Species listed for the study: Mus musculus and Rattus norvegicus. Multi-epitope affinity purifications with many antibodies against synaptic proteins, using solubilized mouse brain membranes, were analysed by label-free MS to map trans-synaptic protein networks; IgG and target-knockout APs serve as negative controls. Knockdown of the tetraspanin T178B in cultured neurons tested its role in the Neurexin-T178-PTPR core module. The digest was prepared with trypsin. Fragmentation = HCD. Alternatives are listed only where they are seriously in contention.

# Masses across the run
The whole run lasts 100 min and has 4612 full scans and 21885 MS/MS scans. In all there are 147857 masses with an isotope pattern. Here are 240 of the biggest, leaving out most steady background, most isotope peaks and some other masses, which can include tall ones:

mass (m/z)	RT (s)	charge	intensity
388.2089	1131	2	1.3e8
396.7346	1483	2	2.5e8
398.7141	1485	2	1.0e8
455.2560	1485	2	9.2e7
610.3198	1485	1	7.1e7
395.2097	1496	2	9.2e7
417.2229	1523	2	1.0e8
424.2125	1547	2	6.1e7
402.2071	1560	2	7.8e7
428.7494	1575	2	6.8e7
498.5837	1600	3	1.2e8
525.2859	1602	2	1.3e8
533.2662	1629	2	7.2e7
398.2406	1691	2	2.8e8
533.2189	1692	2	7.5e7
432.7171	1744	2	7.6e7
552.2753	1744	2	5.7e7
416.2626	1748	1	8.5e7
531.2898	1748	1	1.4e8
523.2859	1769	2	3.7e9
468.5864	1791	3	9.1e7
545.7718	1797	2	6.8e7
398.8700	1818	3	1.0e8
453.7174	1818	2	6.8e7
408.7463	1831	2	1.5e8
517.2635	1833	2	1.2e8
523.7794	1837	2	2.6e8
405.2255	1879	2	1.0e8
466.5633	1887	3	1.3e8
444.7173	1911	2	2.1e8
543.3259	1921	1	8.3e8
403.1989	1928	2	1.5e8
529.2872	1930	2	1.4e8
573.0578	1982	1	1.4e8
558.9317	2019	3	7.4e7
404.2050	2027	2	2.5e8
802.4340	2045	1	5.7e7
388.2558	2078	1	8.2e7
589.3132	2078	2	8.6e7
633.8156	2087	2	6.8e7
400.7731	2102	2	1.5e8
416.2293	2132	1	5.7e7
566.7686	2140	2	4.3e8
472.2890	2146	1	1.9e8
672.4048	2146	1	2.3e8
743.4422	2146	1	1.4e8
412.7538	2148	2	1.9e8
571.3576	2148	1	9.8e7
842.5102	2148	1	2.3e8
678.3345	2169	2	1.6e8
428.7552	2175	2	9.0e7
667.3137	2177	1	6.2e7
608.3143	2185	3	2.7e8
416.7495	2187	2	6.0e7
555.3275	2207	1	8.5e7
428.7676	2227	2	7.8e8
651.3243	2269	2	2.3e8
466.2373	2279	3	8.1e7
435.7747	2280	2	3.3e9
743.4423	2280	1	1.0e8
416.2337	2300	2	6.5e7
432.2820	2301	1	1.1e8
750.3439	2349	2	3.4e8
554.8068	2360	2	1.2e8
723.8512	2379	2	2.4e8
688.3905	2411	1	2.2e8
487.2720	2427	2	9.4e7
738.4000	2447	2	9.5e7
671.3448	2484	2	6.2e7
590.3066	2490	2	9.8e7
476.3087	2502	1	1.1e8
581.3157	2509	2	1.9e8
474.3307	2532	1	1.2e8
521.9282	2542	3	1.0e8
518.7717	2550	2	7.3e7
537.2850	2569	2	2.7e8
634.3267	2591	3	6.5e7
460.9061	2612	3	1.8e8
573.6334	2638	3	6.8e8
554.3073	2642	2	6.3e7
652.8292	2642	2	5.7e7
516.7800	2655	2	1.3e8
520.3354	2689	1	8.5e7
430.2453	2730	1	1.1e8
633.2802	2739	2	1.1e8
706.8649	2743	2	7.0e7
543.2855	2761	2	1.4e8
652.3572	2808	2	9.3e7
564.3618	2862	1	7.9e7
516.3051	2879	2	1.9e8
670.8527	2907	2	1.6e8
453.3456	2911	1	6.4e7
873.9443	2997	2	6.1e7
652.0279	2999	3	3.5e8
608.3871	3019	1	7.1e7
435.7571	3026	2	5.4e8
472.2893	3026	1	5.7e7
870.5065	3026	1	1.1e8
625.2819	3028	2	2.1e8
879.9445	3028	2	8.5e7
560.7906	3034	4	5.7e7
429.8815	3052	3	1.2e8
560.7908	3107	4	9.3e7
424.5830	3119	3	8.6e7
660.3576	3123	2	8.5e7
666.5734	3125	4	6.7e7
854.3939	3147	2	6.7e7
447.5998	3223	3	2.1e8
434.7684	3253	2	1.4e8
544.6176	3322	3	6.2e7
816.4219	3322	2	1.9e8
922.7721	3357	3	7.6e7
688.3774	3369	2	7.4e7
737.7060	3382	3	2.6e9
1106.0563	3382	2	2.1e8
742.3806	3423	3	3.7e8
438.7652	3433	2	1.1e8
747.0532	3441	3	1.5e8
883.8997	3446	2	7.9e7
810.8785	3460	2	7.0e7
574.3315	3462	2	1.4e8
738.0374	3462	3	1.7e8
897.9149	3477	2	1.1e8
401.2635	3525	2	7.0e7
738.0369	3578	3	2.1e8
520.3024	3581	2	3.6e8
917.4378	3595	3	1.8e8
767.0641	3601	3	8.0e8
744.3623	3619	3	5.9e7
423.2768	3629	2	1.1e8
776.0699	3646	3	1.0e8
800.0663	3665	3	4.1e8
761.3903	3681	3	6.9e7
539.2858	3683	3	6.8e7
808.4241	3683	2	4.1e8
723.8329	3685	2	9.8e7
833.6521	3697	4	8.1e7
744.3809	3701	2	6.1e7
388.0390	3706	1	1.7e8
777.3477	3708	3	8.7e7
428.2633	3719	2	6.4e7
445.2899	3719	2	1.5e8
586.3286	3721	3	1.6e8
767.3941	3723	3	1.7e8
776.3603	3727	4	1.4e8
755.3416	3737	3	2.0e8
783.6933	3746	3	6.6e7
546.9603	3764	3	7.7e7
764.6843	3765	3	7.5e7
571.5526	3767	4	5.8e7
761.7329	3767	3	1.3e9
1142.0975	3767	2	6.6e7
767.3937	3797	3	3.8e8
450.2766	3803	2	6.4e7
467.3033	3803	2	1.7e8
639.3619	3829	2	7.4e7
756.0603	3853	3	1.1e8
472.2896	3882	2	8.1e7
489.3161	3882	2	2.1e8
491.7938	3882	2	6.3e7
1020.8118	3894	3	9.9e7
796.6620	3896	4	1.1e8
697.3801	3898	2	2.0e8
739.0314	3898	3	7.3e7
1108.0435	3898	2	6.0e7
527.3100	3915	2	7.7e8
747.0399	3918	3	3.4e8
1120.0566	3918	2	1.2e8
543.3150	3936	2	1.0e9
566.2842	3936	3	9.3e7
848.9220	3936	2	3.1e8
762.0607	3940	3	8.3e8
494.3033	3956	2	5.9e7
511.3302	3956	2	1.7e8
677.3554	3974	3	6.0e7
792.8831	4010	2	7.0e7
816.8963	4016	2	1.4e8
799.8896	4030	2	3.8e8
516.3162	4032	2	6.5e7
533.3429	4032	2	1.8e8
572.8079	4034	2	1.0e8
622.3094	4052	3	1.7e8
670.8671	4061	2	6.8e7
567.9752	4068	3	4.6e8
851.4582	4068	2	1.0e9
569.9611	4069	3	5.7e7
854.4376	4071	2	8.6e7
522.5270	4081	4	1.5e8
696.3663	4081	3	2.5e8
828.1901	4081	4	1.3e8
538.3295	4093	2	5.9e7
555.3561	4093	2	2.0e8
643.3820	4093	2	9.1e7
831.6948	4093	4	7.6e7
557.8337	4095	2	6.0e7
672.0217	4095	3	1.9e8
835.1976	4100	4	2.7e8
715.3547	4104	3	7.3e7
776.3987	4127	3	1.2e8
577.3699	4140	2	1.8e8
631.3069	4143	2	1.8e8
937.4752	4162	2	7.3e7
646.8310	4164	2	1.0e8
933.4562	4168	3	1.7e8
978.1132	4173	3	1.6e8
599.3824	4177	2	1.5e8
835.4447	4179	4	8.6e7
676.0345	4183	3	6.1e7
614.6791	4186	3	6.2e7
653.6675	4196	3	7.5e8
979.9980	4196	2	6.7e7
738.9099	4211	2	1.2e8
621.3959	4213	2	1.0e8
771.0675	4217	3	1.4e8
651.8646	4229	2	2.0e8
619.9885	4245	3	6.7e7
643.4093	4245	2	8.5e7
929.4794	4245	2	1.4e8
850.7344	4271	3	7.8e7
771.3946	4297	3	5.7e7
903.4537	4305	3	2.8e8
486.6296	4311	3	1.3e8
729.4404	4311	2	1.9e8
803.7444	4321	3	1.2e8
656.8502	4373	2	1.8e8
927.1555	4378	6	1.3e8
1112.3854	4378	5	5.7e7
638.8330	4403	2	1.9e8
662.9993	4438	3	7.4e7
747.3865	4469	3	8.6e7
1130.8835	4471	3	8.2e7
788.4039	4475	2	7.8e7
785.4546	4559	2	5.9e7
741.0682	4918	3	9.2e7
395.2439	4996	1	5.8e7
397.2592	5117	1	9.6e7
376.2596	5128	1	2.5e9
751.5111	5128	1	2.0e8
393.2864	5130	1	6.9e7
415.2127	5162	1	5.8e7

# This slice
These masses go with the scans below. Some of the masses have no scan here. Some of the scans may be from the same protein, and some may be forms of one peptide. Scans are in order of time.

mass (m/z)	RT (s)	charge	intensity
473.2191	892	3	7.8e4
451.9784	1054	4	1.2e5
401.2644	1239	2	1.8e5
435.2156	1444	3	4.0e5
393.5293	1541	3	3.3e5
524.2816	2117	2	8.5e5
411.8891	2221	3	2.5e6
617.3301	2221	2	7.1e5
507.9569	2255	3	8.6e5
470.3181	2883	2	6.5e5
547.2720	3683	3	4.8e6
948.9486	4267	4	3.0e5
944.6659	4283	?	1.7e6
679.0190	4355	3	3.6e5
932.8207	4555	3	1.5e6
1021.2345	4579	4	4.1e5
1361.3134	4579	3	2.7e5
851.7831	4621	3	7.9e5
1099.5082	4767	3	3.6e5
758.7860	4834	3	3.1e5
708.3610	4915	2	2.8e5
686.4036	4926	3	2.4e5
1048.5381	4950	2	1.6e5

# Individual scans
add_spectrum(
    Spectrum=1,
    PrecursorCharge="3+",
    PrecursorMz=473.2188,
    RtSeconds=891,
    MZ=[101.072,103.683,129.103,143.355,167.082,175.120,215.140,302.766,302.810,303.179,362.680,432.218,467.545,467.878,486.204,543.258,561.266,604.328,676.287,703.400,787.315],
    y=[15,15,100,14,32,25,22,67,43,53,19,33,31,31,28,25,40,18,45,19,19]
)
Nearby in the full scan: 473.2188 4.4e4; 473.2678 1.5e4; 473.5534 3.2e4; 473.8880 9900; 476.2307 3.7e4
Leading candidate: (pyro)-QMKDKQDEEQR
Estimated probability: 0.95
Protein: Calreticulin (Calr, P18418, Rattus norvegicus)
Peak annotations:
- y2, 303.179
- y5, 676.287
- y4, 561.266
- y3, 432.218
- prec-NH3^3 isotope, 467.878
- prec-NH3^3, 467.545
- b4, 486.204
- y1, 175.120
- y4-H2O, 543.258
- b6-H2O^2, 362.680
- y6-NH3, 787.315
- imm Q, 101.072

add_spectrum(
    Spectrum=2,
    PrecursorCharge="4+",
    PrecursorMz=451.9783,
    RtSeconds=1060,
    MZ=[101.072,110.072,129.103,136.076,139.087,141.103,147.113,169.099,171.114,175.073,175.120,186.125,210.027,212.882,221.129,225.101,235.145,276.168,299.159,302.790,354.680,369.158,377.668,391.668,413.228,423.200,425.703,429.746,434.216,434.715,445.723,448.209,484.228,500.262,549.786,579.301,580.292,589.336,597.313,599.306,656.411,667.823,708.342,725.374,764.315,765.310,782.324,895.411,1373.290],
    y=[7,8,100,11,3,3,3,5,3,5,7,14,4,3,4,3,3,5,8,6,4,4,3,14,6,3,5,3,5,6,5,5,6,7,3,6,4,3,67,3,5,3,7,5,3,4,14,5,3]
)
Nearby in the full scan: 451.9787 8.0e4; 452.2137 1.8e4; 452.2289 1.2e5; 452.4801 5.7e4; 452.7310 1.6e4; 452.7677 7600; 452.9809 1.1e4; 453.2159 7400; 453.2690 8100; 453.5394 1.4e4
Leading candidate: GKPTSHMNNLQPSHTR
Estimated probability: 0.99
Protein: NADH-ubiquinone oxidoreductase chain 4 (Nd4, A7XYB9, Rattus norvegicus)
Peak annotations:
- y5, 597.313
- b2, 186.125
- y5^2, 299.159
- imm H, 110.072
- y1, 175.120
- y6-NH3, 708.342
- imm Q, 101.072
- y4, 500.262
- y3, 413.228
- b9^2, 484.228
- y5-H2O, 579.301
- y6, 725.374
- b2-NH3, 169.099
- y2, 276.168
- y5-NH3, 580.292
- y6-NH3^2, 354.680
- int. PTSH, 423.200
- y11^2, 667.823

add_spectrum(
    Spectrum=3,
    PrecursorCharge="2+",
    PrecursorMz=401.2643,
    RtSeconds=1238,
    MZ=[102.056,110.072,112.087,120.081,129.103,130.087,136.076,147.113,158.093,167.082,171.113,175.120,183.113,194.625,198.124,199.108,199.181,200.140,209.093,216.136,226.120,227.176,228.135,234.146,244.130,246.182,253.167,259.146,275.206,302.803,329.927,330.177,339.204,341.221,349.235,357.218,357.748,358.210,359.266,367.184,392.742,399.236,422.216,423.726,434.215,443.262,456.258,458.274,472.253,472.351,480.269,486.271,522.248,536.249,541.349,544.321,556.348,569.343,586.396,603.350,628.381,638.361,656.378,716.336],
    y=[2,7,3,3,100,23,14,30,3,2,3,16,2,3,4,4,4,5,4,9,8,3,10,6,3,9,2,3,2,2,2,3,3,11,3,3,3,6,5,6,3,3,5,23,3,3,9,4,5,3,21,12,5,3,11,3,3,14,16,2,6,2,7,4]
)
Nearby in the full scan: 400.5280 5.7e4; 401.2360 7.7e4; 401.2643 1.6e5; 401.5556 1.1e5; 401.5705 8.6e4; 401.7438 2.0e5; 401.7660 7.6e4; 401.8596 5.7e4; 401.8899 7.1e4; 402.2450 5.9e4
Leading candidate: SKNILVK
Estimated probability: 0.99
Protein: Activin receptor type-1B (Acvr1b, Q61271, Mus musculus) (or a close relative)
Peak annotations:
- y1-H2O, 129.103
- y1, 147.113
- y1-NH3, 130.087
- y5, 586.396
- int. NIL, 341.221
- y2, 246.182
- b2, 216.136
- y3, 359.266
- b2-H2O, 198.124
- b2-NH3, 199.108
- b4, 443.262
- b3, 330.177
- y6^2, 357.748
- b5, 556.348
- y6-NH3^2, 349.235
- y4, 472.351

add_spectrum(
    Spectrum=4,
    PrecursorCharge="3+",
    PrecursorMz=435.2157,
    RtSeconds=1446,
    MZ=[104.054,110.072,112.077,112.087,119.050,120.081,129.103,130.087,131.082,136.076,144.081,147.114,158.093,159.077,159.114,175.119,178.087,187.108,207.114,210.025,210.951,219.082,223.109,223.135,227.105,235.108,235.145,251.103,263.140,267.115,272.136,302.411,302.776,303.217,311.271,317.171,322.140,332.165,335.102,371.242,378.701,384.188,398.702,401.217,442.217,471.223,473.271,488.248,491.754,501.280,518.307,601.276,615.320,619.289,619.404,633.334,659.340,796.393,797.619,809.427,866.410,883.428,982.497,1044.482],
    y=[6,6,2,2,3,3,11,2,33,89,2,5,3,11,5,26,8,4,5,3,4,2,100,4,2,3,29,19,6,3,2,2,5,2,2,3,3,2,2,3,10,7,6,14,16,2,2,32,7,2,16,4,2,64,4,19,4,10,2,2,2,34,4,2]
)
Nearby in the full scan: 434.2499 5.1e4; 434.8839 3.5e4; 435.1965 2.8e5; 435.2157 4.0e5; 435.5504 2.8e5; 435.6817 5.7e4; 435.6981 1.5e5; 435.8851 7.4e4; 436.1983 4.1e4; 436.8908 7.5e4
Leading candidate: SAYVSYDSQKR
Estimated probability: 0.99
Protein: Transmembrane protein 106B (Tmem106b, Q6AYA5, Rattus norvegicus)
Peak annotations:
- int. SY-CO, 223.109
- imm Y, 136.076
- y7, 883.428
- a2, 131.082
- int. YV-CO, 235.145
- y1, 175.119
- int. SY, 251.103
- y5, 633.334
- y7^2, 442.217
- y4, 518.307
- b2, 159.077
- y6, 796.393
- y8^2, 491.754
- y6^2, 398.702
- int. YV, 263.140
- int. VS-CO, 159.114
- int. AY-CO, 207.114
- int. VS, 187.108
- y8, 982.497
- y1-NH3, 158.093
- int. AY, 235.108
- y5^2, 317.171
- b3, 322.140
- y5-H2O, 615.320
- y7-NH3, 866.410
- y4-NH3, 501.280
- y2, 303.217
- imm R-NH3, 112.087

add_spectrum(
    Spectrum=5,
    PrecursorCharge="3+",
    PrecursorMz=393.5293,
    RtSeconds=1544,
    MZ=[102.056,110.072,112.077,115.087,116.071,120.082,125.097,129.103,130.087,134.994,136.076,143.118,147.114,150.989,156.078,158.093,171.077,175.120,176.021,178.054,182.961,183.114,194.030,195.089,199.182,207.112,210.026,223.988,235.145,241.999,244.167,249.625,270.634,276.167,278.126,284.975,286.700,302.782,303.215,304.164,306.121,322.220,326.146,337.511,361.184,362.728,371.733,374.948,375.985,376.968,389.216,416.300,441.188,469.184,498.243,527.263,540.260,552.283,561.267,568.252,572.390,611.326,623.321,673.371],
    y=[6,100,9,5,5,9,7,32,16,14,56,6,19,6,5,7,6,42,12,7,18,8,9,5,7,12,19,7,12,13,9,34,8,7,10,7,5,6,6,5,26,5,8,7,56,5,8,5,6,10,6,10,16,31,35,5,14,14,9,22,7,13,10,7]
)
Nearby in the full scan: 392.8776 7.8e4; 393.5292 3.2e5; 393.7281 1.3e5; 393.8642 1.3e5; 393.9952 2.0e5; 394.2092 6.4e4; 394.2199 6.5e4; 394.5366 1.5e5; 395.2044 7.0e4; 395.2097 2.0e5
Leading candidate: (pyro)-QGHYVIHGER
Estimated probability: 0.99
Protein: Sprouty-related, EVH1 domain-containing protein 3 (Spred3, Q6P6N5, Mus musculus)
Peak annotations:
- imm H, 110.072
- imm Y, 136.076
- y3, 361.184
- y1, 175.120
- y4, 498.243
- y4^2, 249.625
- b4, 469.184
- b3, 306.121
- b5, 568.252
- a4, 441.188
- a5, 540.260
- y5, 611.326
- a3, 278.126
- y1-NH3, 158.093
- y8^3, 337.511
- imm E, 102.056
- int. GH, 195.089
- y2, 304.164

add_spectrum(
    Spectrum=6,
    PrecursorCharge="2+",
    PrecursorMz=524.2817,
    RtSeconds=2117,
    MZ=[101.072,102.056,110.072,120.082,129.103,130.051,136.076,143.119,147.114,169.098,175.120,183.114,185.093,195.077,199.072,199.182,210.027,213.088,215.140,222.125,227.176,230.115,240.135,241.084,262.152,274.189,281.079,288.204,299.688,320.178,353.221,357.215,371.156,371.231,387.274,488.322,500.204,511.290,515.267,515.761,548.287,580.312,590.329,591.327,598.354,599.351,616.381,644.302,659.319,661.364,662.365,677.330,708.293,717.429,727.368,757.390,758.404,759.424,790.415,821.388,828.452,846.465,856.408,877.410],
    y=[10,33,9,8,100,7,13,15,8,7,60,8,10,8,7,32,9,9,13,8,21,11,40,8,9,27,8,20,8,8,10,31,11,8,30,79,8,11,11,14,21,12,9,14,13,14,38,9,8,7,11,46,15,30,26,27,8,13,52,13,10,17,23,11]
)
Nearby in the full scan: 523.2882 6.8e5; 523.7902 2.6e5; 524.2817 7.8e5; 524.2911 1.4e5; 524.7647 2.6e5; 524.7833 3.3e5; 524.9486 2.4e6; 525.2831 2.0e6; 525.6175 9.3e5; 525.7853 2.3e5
Leading candidate: KELEMEIR
Estimated probability: 0.99
Protein: Dynein regulatory complex protein 11 (Iqca1, Q9CUL5, Mus musculus)
Peak annotations:
- y1, 175.120
- y6, 790.415
- y5, 677.330
- b2-H2O, 240.135
- imm E, 102.056
- b7-NH3, 856.408
- y4, 548.287
- y2, 288.204
- b3-H2O, 353.221
- b3, 371.231
- y5-H2O, 659.319

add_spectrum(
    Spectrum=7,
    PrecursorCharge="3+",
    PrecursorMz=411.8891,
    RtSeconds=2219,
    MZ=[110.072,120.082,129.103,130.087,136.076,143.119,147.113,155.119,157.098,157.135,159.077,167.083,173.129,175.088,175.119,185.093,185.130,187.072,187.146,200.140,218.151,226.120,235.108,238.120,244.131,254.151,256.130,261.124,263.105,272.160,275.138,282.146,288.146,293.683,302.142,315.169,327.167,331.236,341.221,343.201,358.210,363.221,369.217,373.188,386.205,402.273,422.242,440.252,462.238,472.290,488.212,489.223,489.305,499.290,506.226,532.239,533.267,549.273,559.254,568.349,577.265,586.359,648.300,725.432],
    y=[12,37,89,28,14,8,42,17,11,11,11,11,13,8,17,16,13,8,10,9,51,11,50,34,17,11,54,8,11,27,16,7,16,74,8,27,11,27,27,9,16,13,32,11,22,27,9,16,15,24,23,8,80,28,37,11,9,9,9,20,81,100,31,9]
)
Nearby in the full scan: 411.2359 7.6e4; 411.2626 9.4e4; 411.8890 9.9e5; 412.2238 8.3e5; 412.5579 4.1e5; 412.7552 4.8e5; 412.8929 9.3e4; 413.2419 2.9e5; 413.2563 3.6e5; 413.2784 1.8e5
Leading candidate: DFKDAAPSALAK
Estimated probability: 0.99
Protein: Copine-6 (Cpne6, Q9Z140, Mus musculus)
Peak annotations:
- y6, 586.359
- y1-H2O, 129.103
- b5, 577.265
- y5, 489.305
- y6^2, 293.683
- int. APS, 256.130
- y2, 218.151
- a2, 235.108
- y1, 147.113
- imm F, 120.082
- b4, 506.226
- int. APS-H2O, 238.120
- int. PSAL, 369.217
- b6, 648.300
- y1-NH3, 130.087
- y4, 402.273
- y3, 331.236
- int. KDA, 315.169
- int. SAL, 272.160
- b4-H2O, 488.212
- int. KDAA, 386.205
- y6-H2O, 568.349
- int. KD, 244.131
- int. PSALA, 440.252
- int. PS, 185.093
- int. FKDA, 462.238
- int. AL, 185.130
- int. SA, 159.077
- int. PS-CO, 157.098
- int. AL-CO, 157.135
- int. SAL-H2O, 254.151
- b2, 263.105
- int. AAPS, 327.167
- b3-H2O, 373.188
- int. PS-H2O, 167.083
- int. SALA, 343.201
- y2-H2O, 200.140
- b5-H2O, 559.254
- a5, 549.273
- int. DA, 187.072

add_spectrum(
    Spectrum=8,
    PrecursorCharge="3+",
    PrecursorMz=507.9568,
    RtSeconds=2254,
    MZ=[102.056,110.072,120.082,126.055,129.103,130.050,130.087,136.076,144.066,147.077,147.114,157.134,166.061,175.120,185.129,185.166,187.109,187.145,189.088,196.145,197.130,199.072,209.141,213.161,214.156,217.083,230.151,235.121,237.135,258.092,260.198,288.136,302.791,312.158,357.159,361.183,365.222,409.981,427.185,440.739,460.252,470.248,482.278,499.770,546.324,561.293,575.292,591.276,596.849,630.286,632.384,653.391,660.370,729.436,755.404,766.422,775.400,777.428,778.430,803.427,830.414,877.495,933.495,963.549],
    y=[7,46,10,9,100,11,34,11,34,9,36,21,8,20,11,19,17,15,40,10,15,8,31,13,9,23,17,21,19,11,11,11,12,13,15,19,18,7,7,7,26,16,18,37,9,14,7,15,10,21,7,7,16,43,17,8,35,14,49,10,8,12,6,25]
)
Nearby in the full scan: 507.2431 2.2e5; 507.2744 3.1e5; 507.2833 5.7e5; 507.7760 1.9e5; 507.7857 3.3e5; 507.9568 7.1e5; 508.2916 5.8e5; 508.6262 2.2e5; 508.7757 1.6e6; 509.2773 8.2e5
Leading candidate: DTLTKPHPC(cam)VLLK
Estimated probability: 0.99
Protein: Copine-6 (Cpne6, Q9Z140, Mus musculus)
Peak annotations:
- y1-H2O, 129.103
- imm H, 110.072
- y6, 729.436
- a2, 189.088
- y1, 147.114
- y1-NH3, 130.087
- y8, 963.549
- b2, 217.083
- y8^2, 482.278
- y6^2, 365.222
- int. PC(cam)VL, 470.248
- int. PC(cam)V, 357.159
- y3^2, 187.145
- int. PHPC(cam)V, 591.276
- b3-H2O, 312.158
- y2, 260.198
- y10^2, 596.849
- y9^2, 546.324
- b2-H2O, 199.072
- b10^2, 575.292
- y5, 632.384
- y11^2, 653.391
Another precursor seems to contribute: QLDSIVGER (2+, m/z 508.78): y1 175.120, y3 361.183, y4 460.252, y6 660.370, y7 775.400

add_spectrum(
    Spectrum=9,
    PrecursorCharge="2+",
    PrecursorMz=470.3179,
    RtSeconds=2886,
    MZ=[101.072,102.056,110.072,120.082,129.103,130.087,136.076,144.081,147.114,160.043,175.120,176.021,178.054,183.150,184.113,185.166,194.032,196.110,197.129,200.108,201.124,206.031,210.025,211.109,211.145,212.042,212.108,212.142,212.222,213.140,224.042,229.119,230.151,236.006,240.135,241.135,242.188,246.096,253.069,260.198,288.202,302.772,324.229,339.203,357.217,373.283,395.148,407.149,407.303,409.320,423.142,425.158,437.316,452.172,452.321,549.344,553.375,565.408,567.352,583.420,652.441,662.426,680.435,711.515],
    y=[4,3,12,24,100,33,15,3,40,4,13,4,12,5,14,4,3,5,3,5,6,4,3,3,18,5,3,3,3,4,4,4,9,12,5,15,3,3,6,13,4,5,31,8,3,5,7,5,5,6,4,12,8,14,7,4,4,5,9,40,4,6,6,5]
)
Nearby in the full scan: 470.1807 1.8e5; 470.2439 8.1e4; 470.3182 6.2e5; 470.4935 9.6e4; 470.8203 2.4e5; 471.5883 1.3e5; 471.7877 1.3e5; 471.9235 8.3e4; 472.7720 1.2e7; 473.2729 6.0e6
Leading candidate: (fo)-VTKPLLLK
Estimated probability: 0.90
Protein: Copine-6 (Cpne6, Q9Z140, Mus musculus)
Peak annotations:
- y1-H2O, 129.103
- y5, 583.420
- y1, 147.114
- y1-NH3, 130.087
- int. PLL, 324.229
- y2, 260.198
- b5, 567.352
- int. PLLL, 437.316
- b3-H2O, 339.203
- b6, 680.435
- a2, 201.124
- b6-H2O, 662.426
- y3, 373.283
- y6, 711.515
- a6, 652.441
- b2, 229.119
- b5-H2O, 549.344
- b2-H2O, 211.109
- y2-H2O, 242.188
- b3, 357.217

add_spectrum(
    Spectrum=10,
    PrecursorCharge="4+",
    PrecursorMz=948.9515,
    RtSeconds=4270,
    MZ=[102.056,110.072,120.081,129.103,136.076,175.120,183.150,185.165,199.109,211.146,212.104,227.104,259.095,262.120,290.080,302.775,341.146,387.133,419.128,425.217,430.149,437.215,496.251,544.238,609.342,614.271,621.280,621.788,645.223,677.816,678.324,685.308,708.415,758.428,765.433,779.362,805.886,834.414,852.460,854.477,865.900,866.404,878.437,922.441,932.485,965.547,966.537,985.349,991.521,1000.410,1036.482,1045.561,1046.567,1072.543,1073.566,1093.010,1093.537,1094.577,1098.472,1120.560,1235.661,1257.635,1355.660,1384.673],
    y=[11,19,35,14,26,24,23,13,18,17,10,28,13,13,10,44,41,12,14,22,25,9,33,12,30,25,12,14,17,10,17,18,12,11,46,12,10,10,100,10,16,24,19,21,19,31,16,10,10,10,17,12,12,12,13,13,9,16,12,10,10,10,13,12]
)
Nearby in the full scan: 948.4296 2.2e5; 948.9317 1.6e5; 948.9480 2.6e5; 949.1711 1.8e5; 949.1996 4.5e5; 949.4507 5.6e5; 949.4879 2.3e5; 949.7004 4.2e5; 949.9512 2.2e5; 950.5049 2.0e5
Leading candidate: IPPNFEVSHDFAINFDPENPEC(cam)EEISGVIASYR
Estimated probability: 0.90
Protein: Copine-6 (Cpne6, Q9Z140, Mus musculus)
Peak annotations:
- y8, 852.460
- y7, 765.433
- int. PEN, 341.146
- imm F, 120.081
- y4, 496.251
- y9, 965.547
- y5, 609.342
- imm Y, 136.076
- y1, 175.120
- a2, 183.150
- y3, 425.217
- b16^2, 922.441
- imm H, 110.072
- int. PEC(cam)EE, 645.223
- b2, 211.146
- y10, 1094.577
- int. EC(cam)E, 419.128
- int. PEC(cam), 387.133
- y6, 708.415
- imm E, 102.056
- b12^2, 677.816

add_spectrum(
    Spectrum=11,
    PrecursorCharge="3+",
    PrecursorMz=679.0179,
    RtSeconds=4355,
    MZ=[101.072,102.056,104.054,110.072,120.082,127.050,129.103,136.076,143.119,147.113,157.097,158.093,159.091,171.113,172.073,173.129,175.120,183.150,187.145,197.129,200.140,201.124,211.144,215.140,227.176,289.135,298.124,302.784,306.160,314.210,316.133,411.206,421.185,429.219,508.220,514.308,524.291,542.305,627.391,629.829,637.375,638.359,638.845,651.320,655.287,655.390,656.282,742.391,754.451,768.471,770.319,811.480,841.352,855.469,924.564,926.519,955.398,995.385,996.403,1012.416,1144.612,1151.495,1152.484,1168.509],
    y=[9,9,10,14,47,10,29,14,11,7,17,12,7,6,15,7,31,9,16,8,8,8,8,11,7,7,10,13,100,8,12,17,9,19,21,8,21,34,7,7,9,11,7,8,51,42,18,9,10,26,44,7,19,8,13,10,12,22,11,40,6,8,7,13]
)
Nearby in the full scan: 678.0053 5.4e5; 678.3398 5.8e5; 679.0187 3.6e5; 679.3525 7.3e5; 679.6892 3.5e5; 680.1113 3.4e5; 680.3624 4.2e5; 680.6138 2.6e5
Leading candidate: LPMSIIIVGVGNADFSDMR
Estimated probability: 0.99
Protein: Copine-6 (Cpne6, Q9Z140, Mus musculus)
Peak annotations:
- y2, 306.160
- y5, 655.287
- imm F, 120.082
- y6, 770.319
- b6, 655.390
- y9, 1012.416
- b5, 542.305
- y1, 175.120
- int. VG-CO, 129.103
- b7, 768.471
- y9-NH3, 995.385
- b5-H2O, 524.291
- y4, 508.220
- y7, 841.352
- b4, 429.219
- b4-H2O, 411.206
- int. VG, 157.097
- int. GN, 172.073
- b9, 924.564
- y11, 1168.509
- int. PMS, 316.133
- y1-NH3, 158.093
- y8, 955.398
- int. PMS-H2O, 298.124
- imm M, 104.054
- b6-H2O, 637.375
- a2, 183.150
- y3, 421.185
- b2, 211.144
- int. SI, 201.124
- y11-NH3, 1151.495
- a5, 514.308
- int. SII, 314.210
- y2-NH3, 289.135
- int. SI-CO, 173.129
- int. II, 227.176
- a6, 627.391

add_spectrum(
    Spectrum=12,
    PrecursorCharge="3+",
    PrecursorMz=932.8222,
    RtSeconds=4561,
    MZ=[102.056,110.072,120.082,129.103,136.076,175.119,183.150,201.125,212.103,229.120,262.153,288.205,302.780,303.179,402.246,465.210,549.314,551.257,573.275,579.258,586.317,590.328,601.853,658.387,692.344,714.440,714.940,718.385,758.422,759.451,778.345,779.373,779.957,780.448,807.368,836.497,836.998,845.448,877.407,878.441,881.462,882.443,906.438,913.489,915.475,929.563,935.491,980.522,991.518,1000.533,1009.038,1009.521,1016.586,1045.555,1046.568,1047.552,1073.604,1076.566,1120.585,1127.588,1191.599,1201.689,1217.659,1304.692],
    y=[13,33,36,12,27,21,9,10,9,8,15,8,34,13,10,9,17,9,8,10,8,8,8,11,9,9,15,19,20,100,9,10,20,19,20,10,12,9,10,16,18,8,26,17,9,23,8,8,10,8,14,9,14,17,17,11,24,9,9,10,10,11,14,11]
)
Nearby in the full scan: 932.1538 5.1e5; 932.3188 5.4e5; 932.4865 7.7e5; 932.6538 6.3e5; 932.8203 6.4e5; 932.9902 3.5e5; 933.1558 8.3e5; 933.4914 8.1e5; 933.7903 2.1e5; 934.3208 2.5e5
Leading candidate: DKTLQDLVYDLSTSGSGSGLPLFVQR
Estimated probability: 0.99
Protein: Activin receptor type-1B (Acvr1b, Q61271, Mus musculus)
Peak annotations:
- y6, 759.451
- imm F, 120.082
- imm Y, 136.076
- y10, 1073.604
- y8, 929.563
- y1, 175.119
- y4, 549.314
- b8, 913.489
- y12, 1217.659
- y9, 1016.586
- y2, 303.179
- b11, 1304.692
- y3, 402.246
- b10, 1191.599
- b9, 1076.566
- b5, 586.317

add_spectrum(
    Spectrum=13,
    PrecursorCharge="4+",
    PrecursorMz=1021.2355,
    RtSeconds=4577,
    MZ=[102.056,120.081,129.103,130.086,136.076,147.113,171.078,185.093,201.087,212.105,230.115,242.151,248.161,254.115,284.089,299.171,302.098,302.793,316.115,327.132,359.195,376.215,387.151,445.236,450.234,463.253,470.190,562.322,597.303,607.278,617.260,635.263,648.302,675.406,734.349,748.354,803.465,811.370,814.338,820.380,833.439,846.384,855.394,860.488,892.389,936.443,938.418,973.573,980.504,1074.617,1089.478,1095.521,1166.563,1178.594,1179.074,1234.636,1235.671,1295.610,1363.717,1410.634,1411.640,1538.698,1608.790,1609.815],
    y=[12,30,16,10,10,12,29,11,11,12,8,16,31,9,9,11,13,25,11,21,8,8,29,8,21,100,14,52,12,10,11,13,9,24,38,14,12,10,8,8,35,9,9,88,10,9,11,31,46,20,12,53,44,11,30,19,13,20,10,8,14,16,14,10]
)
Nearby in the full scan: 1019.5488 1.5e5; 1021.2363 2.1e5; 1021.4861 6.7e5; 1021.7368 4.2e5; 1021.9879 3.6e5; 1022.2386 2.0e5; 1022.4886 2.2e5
Leading candidate: (pyro)-QPLQFHVFDAEDGATSPSSDTFLGSTEC(cam)TLGQIVSQTK
Estimated probability: 0.99
Protein: Copine-6 (Cpne6, Q9Z140, Mus musculus)
Peak annotations:
- y4, 463.253
- y8, 860.488
- b9, 1095.521
- y5, 562.322
- b8, 980.504
- b10, 1166.563
- b7, 833.439
- y2, 248.161
- y9, 973.573
- imm F, 120.081
- int. PSSD, 387.151
- y6, 675.406
- b4, 450.234
- y10, 1074.617
- b11, 1295.610
- y11, 1234.636
- b14, 1538.698
- y1-H2O, 129.103
- int. LQ, 242.151
- y15, 1608.790
- int. EDG, 302.098
- y1, 147.113
- b5, 597.303
- imm E, 102.056
- int. QT-H2O, 212.105
- y7, 803.465
- int. DAE, 316.115
- int. LGQ, 299.171
- y22^2, 1178.594
- int. AE, 201.087
- int. SP, 185.093
- b15-H2O^2, 811.370
- y1-NH3, 130.086
- int. EDG-H2O, 284.089
- b11^2, 648.302
- int. QT, 230.115
- y3, 376.215
- b15^2, 820.380
- y3-NH3, 359.195
- y4-H2O, 445.236
- b12, 1410.634

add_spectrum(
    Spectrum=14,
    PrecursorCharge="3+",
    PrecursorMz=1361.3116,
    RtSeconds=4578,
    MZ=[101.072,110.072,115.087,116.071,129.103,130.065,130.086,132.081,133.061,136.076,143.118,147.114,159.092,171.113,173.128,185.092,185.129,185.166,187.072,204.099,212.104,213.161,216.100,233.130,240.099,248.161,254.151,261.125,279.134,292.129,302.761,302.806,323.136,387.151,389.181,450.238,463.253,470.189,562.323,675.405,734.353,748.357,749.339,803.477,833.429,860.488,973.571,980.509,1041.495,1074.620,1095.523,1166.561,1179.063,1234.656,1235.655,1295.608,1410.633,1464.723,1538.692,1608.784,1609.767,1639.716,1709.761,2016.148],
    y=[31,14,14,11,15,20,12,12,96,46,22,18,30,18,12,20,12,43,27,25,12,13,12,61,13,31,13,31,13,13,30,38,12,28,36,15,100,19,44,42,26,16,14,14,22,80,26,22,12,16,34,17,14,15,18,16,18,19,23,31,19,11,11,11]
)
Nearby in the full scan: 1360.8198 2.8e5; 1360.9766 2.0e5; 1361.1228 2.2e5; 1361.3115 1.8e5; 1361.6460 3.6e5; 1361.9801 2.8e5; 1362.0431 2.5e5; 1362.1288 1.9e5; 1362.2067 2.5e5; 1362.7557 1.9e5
Same neutral mass as scan 13, at another charge and at about the same time. The peaks in common include that scan's y5, y6, y7, y8, y9, y10, y11 and y15.
Leading candidate: (pyro)-QPLQFHVFDAEDGATSPSSDTFLGSTEC(cam)TLGQIVSQTK
Estimated probability: 0.99
Protein: Copine-6 (Cpne6, Q9Z140, Mus musculus)
Peak annotations:
- y4, 463.253
- y8, 860.488
- y5, 562.323
- int. IV-CO, 185.166
- y6, 675.405
- b9, 1095.523
- y2, 248.161
- imm Q, 101.072
- y15, 1608.784
- int. PSSD, 387.151
- int. DA, 187.072
- y9, 973.571
- b6, 734.353
- b14, 1538.692
- int. LG-CO, 143.118
- b8, 980.509
- b7, 833.429
- int. SP, 185.092
- y13, 1464.723
- int. LG, 171.113
- y1, 147.114
- y11 isotope, 1235.655
- b12, 1410.633
- b10, 1166.561
- y10, 1074.620
- b11, 1295.608
- y11, 1234.656
- y1-H2O, 129.103
- b4, 450.238
- imm H, 110.072
- y7, 803.477
- int. IV, 213.161
- y1-NH3, 130.086
- int. SQ, 216.100
- b15, 1639.716
- b16-NH3, 1709.761
- y2-NH3^2, 116.071

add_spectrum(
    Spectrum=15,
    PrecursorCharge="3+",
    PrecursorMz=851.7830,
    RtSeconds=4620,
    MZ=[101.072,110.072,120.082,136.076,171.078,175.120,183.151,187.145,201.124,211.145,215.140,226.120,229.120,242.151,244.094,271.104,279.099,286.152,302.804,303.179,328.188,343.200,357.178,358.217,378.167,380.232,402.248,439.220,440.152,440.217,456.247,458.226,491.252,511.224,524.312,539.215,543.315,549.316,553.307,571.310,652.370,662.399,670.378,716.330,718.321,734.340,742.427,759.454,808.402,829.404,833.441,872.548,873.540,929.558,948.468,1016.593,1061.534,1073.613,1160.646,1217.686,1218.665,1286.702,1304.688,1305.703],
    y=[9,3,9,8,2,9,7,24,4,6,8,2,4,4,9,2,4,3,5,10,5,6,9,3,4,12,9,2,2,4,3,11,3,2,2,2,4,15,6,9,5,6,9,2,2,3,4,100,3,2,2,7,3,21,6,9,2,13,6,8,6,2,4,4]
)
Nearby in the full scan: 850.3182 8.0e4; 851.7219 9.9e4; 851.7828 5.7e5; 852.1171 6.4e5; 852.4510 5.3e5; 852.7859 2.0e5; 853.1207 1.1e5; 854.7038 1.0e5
Against scan 12, this peptide measures about 243.12 Da lighter. The peaks in common include that scan's y1, y2, y3, y4, y6, y8, y9 and y10. Shifted by that mass: scan 12's b5 to 343.200 (b3 here), b8 to 670.378 (b6 here), b9 to 833.441 (b7 here), b10 to 948.468 (b8 here).
Leading candidate: TLQDLVYDLSTSGSGSGLPLFVQR
Estimated probability: 0.99
Protein: Activin receptor type-1B (Acvr1b, Q61271, Mus musculus)
Peak annotations:
- y6, 759.454
- a2, 187.145
- y8, 929.558
- y4, 549.316
- y10, 1073.613
- y6^2, 380.232
- b4, 458.226
- y2, 303.179
- int. QD, 244.094
- imm Q, 101.072
- b5, 571.310
- imm F, 120.082
- y9, 1016.593
- y1, 175.120
- b6, 670.378
- y3, 402.248
- int. LQD, 357.178
- b2, 215.140
- imm Y, 136.076
- y7, 872.548
- int. LP-CO, 183.151
- y5, 662.399
- b5-H2O, 553.307
- b8, 948.468
- int. LP, 211.145
- y11, 1160.646
- b3, 343.200
- int. DLV, 328.188
- b6-H2O, 652.370
- int. VYD, 378.167
- y13, 1304.688
- a5, 543.315
- y6-NH3, 742.427
- int. YD, 279.099
- int. LS, 201.124
- int. LQ, 242.151
- int. DL, 229.120
- b4-H2O, 440.217
- int. QDLV, 456.247
- y2-NH3, 286.152
- int. DLVY, 491.252
- b7, 833.441
- y13-H2O, 1286.702

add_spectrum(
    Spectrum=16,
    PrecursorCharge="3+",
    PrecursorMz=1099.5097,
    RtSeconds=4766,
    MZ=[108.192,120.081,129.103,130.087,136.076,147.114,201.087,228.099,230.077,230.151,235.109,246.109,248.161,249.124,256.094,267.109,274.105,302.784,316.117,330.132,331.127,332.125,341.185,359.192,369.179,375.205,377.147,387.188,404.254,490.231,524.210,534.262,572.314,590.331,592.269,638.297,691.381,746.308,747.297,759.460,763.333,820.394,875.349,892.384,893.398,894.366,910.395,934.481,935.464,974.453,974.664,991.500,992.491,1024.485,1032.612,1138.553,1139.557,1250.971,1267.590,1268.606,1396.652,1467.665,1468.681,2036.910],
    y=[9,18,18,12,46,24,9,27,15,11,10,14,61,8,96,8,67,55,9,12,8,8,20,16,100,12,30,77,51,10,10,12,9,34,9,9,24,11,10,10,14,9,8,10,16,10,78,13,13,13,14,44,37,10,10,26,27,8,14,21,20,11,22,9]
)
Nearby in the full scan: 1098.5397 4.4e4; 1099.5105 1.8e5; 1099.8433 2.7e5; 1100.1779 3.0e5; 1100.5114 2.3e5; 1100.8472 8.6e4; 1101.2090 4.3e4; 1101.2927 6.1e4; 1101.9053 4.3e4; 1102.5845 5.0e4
Leading candidate: (fo)-SGTIFDNFLITNDEAYAEEFGNETWGVTK
Estimated probability: 0.85
Protein: Calreticulin (Calr, P18418, Rattus norvegicus)
Peak annotations:
- b4-H2O, 369.179
- b3-H2O, 256.094
- b8, 910.395
- b4, 387.188
- b3, 274.105
- y2, 248.161
- y4, 404.254
- imm Y, 136.076
- y9, 991.500
- y5, 590.331
- int. FDN, 377.147
- y10 isotope, 1139.557
- y10, 1138.553
- y6, 691.381
- y1, 147.114
- y12, 1396.652
- imm F, 120.081
- y1-H2O, 129.103
- a4, 359.192
- int. DN, 230.077
- a3, 246.109
- b7, 763.333
- y11, 1267.590
- y8, 934.481
- y9-NH3, 974.453
- b5, 534.262
- int. AEE, 330.132
- y1-NH3, 130.087
- int. NFL, 375.205
- y13, 1467.665
- b7-NH3, 746.308
- y2-H2O, 230.151
- int. IFDN, 490.231
- int. AY, 235.109
- b8-H2O, 892.384
- y5-H2O, 572.314
- int. DEA, 316.117
- int. EA, 201.087
- int. TND, 331.127

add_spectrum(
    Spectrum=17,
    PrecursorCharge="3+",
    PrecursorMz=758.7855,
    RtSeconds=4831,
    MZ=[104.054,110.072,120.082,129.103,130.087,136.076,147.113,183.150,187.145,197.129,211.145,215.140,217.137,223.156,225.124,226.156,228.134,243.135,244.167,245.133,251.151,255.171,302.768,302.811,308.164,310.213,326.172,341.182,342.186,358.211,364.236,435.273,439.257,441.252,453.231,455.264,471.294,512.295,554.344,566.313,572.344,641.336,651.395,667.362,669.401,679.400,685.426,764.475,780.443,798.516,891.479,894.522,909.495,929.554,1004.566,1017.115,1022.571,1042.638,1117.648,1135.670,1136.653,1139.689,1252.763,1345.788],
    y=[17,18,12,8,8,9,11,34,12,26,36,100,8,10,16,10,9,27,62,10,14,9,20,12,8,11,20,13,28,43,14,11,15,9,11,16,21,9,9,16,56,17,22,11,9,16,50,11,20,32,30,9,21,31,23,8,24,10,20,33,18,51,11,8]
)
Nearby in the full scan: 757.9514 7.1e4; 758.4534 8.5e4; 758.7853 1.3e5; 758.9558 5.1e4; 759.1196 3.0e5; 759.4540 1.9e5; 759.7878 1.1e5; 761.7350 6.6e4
Leading candidate: ELTLMALHIIPLMLLTINPK
Estimated probability: 0.99
Protein: NADH-ubiquinone oxidoreductase chain 4 (Nd4, A7XYB9, Rattus norvegicus)
Peak annotations:
- a2, 215.140
- y2, 244.167
- y5, 572.344
- y10, 1139.689
- y6, 685.426
- y3, 358.211
- int. IP, 211.145
- int. IP-CO, 183.150
- b10, 1135.670
- y7, 798.516
- y8, 929.554
- b8-H2O, 891.479
- int. PLM, 342.186
- b2, 243.135
- b9, 1022.571
- b9-H2O, 1004.566
- b8, 909.495
- y4, 471.294
- b3-H2O, 326.172
- b10-H2O, 1117.648
- imm H, 110.072
- imm M, 104.054
- b6-H2O, 641.336
- b2-H2O, 225.124
- b4-H2O, 439.257
- int. LH, 251.151
- int. LHI, 364.236
- y3-NH3, 341.182
- int. MALH, 453.231
- y1, 147.113
- int. ALHI, 435.273
- y11, 1252.763
- y2-H2O, 226.156
- int. LH-CO, 223.156
- int. LM, 245.133
- y9, 1042.638
- int. PLMLLT, 669.401
- int. IN, 228.134
- y1-NH3, 130.087
- int. LM-CO, 217.137
- y1-H2O, 129.103
- b12, 1345.788

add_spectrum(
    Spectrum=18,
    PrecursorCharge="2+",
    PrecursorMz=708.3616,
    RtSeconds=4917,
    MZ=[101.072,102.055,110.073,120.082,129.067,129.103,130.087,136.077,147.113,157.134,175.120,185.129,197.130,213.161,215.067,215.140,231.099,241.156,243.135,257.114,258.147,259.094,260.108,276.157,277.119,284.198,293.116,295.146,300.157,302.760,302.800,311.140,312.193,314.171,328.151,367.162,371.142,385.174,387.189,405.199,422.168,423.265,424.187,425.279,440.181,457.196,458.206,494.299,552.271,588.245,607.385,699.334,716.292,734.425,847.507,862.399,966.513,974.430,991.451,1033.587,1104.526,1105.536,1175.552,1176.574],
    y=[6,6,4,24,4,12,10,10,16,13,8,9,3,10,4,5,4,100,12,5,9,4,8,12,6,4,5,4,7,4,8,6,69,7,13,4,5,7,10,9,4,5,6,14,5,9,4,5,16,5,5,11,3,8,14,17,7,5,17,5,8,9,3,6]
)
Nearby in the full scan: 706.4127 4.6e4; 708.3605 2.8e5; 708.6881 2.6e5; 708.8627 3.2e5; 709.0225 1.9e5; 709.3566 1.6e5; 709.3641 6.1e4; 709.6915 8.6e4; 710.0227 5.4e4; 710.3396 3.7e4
Leading candidate: (fo)-VLAIEYFFEEK
Estimated probability: 0.90
Protein: Copine-6 (Cpne6, Q9Z140, Mus musculus)
Peak annotations:
- b2, 241.156
- b3, 312.193
- imm F, 120.082
- y7, 991.451
- y6, 862.399
- y1, 147.113
- y4, 552.271
- b4, 425.279
- int. LA-CO, 157.134
- y2, 276.157
- y1-H2O, 129.103
- int. IE, 243.135
- y5, 699.334
- imm Y, 136.077
- y3-H2O, 387.189
- y1-NH3, 130.087
- a2, 213.161
- y8 isotope, 1105.536
- y2-H2O, 258.147
- y3, 405.199
- int. LA, 185.129
- y8, 1104.526
- int. AIE, 314.171
- int. FE, 277.119
- int. YF, 311.140
- int. FFE, 424.187
- imm E, 102.055
- int. IE-CO, 215.140
- int. EY, 293.116
- int. EYF, 440.181
- int. EE, 259.094
- a3, 284.198
- int. YFF, 458.206
- int. EE-CO, 231.099
- int. FF, 295.146
- y9, 1175.552

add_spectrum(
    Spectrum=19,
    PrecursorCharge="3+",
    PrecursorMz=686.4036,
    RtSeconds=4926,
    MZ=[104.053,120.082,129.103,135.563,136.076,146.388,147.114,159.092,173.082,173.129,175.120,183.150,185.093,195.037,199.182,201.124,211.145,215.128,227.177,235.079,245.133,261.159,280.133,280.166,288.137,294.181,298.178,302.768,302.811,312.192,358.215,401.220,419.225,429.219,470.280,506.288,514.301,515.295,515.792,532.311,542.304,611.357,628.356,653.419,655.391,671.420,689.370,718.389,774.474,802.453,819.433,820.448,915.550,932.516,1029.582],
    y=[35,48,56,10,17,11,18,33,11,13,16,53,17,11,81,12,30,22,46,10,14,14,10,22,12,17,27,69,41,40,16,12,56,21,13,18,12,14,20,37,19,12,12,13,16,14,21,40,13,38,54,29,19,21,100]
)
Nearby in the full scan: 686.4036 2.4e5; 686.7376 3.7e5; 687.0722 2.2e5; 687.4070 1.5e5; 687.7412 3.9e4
Leading candidate: IIFPSIMLLPLTWLSANK
Estimated probability: 0.99
Protein: NADH-ubiquinone oxidoreductase chain 4 (Nd4, A7XYB9, Rattus norvegicus)
Peak annotations:
- y9, 1029.582
- a2, 199.182
- y1-H2O, 129.103
- y4, 419.225
- y7, 819.433
- int. LP-CO, 183.150
- imm F, 120.082
- b2, 227.177
- int. PLT, 312.192
- y6, 718.389
- b7, 802.453
- y5, 532.311
- imm M, 104.053
- imm W, 159.092
- int. LP, 211.145
- int. PSI, 298.178
- int. PSI-H2O, 280.166
- int. PSIM, 429.219
- y8, 932.516
- int. PSIML, 542.304
- b8, 915.550
- y9-H2O^2, 506.288
- y1, 147.114
- int. PS, 185.093
- int. PLT-H2O, 294.181
- int. PSIMLL, 655.391
- int. IFP, 358.215
- y2, 261.159
- int. IM, 245.133
- b6, 671.420
- y9^2, 515.295
- int. SI-CO, 173.129
- b6-H2O, 653.419
- int. TW, 288.137
- y5-H2O, 514.301
- int. PLTWL, 611.357
- int. SI, 201.124
- y4-H2O, 401.220

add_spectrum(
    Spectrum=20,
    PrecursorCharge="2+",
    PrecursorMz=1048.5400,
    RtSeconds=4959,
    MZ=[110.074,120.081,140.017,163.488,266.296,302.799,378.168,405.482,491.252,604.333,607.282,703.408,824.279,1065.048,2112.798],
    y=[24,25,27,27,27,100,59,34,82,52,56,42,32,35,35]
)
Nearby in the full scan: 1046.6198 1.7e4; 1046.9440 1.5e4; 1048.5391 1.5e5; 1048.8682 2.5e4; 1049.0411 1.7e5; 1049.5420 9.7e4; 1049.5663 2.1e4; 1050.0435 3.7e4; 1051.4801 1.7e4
Leading candidate: (fo)-YSVLLVLTDGVVSDMAETR
Estimated probability: 0.40
Protein: Copine-6 (Cpne6, Q9Z140, Mus musculus), if the peptide is right
Peak annotations:
- b4, 491.252
- b3, 378.168
- y5, 607.282
- b5, 604.333
- b6, 703.408

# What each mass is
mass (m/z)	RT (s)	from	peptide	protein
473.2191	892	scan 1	(pyro)-QMKDKQDEEQR	Calr
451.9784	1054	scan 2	GKPTSHMNNLQPSHTR	Nd4
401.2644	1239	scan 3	SKNILVK	Acvr1b (or a close relative)
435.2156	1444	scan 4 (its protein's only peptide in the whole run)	SAYVSYDSQKR	Tmem106b (rests on one peptide)
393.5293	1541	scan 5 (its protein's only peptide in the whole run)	(pyro)-QGHYVIHGER	Spred3 (rests on one peptide)
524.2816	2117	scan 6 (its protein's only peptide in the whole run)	KELEMEIR	Iqca1 (rests on one peptide)
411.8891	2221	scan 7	DFKDAAPSALAK	Cpne6
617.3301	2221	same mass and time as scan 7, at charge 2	DFKDAAPSALAK	Cpne6
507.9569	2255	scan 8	DTLTKPHPC(cam)VLLK	Cpne6
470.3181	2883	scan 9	(fo)-VTKPLLLK	Cpne6
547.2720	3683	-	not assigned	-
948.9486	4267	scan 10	IPPNFEVSHDFAINFDPENPEC(cam)EEISGVIASYR	Cpne6
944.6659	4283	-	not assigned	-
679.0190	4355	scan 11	LPMSIIIVGVGNADFSDMR	Cpne6
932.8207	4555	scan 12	DKTLQDLVYDLSTSGSGSGLPLFVQR	Acvr1b
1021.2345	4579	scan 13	(pyro)-QPLQFHVFDAEDGATSPSSDTFLGSTEC(cam)TLGQIVSQTK	Cpne6
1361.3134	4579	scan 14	(pyro)-QPLQFHVFDAEDGATSPSSDTFLGSTEC(cam)TLGQIVSQTK	Cpne6
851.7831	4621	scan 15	TLQDLVYDLSTSGSGSGLPLFVQR	Acvr1b
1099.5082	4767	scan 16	(fo)-SGTIFDNFLITNDEAYAEEFGNETWGVTK	Calr
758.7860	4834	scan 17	ELTLMALHIIPLMLLTINPK	Nd4
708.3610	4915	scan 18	(fo)-VLAIEYFFEEK	Cpne6
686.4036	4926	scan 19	IIFPSIMLLPLTWLSANK	Nd4
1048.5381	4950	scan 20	(fo)-YSVLLVLTDGVVSDMAETR (only a guess)	Cpne6, if the peptide is right

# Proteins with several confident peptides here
- Scans 1 and 16: 2 peptides of Calreticulin (Calr, P18418, Rattus norvegicus). These scans cover residues 323-351 and 356-366 of its 416 residues.
- Scans 2, 17 and 19: 3 peptides of NADH-ubiquinone oxidoreductase chain 4 (Nd4, A7XYB9, Rattus norvegicus). These scans cover residues 4-21 and 417-452 of its 459 residues.
- Scans 3, 12 and 15: 3 peptides of Activin receptor type-1B (Acvr1b, Q61271, Mus musculus). These scans cover residues 176-201 and 338-344 of its 505 residues. 1 of the peptides could also come from a close relative.
- Scans 7, 8, 9, 10, 11, 13, 14 and 18: 7 peptides of Copine-6 (Cpne6, Q9Z140, Mus musculus). These scans cover residues 35-47, 74-130, 366-398, 462-480 and 509-520 of its 557 residues. Scan 20 may belong here too.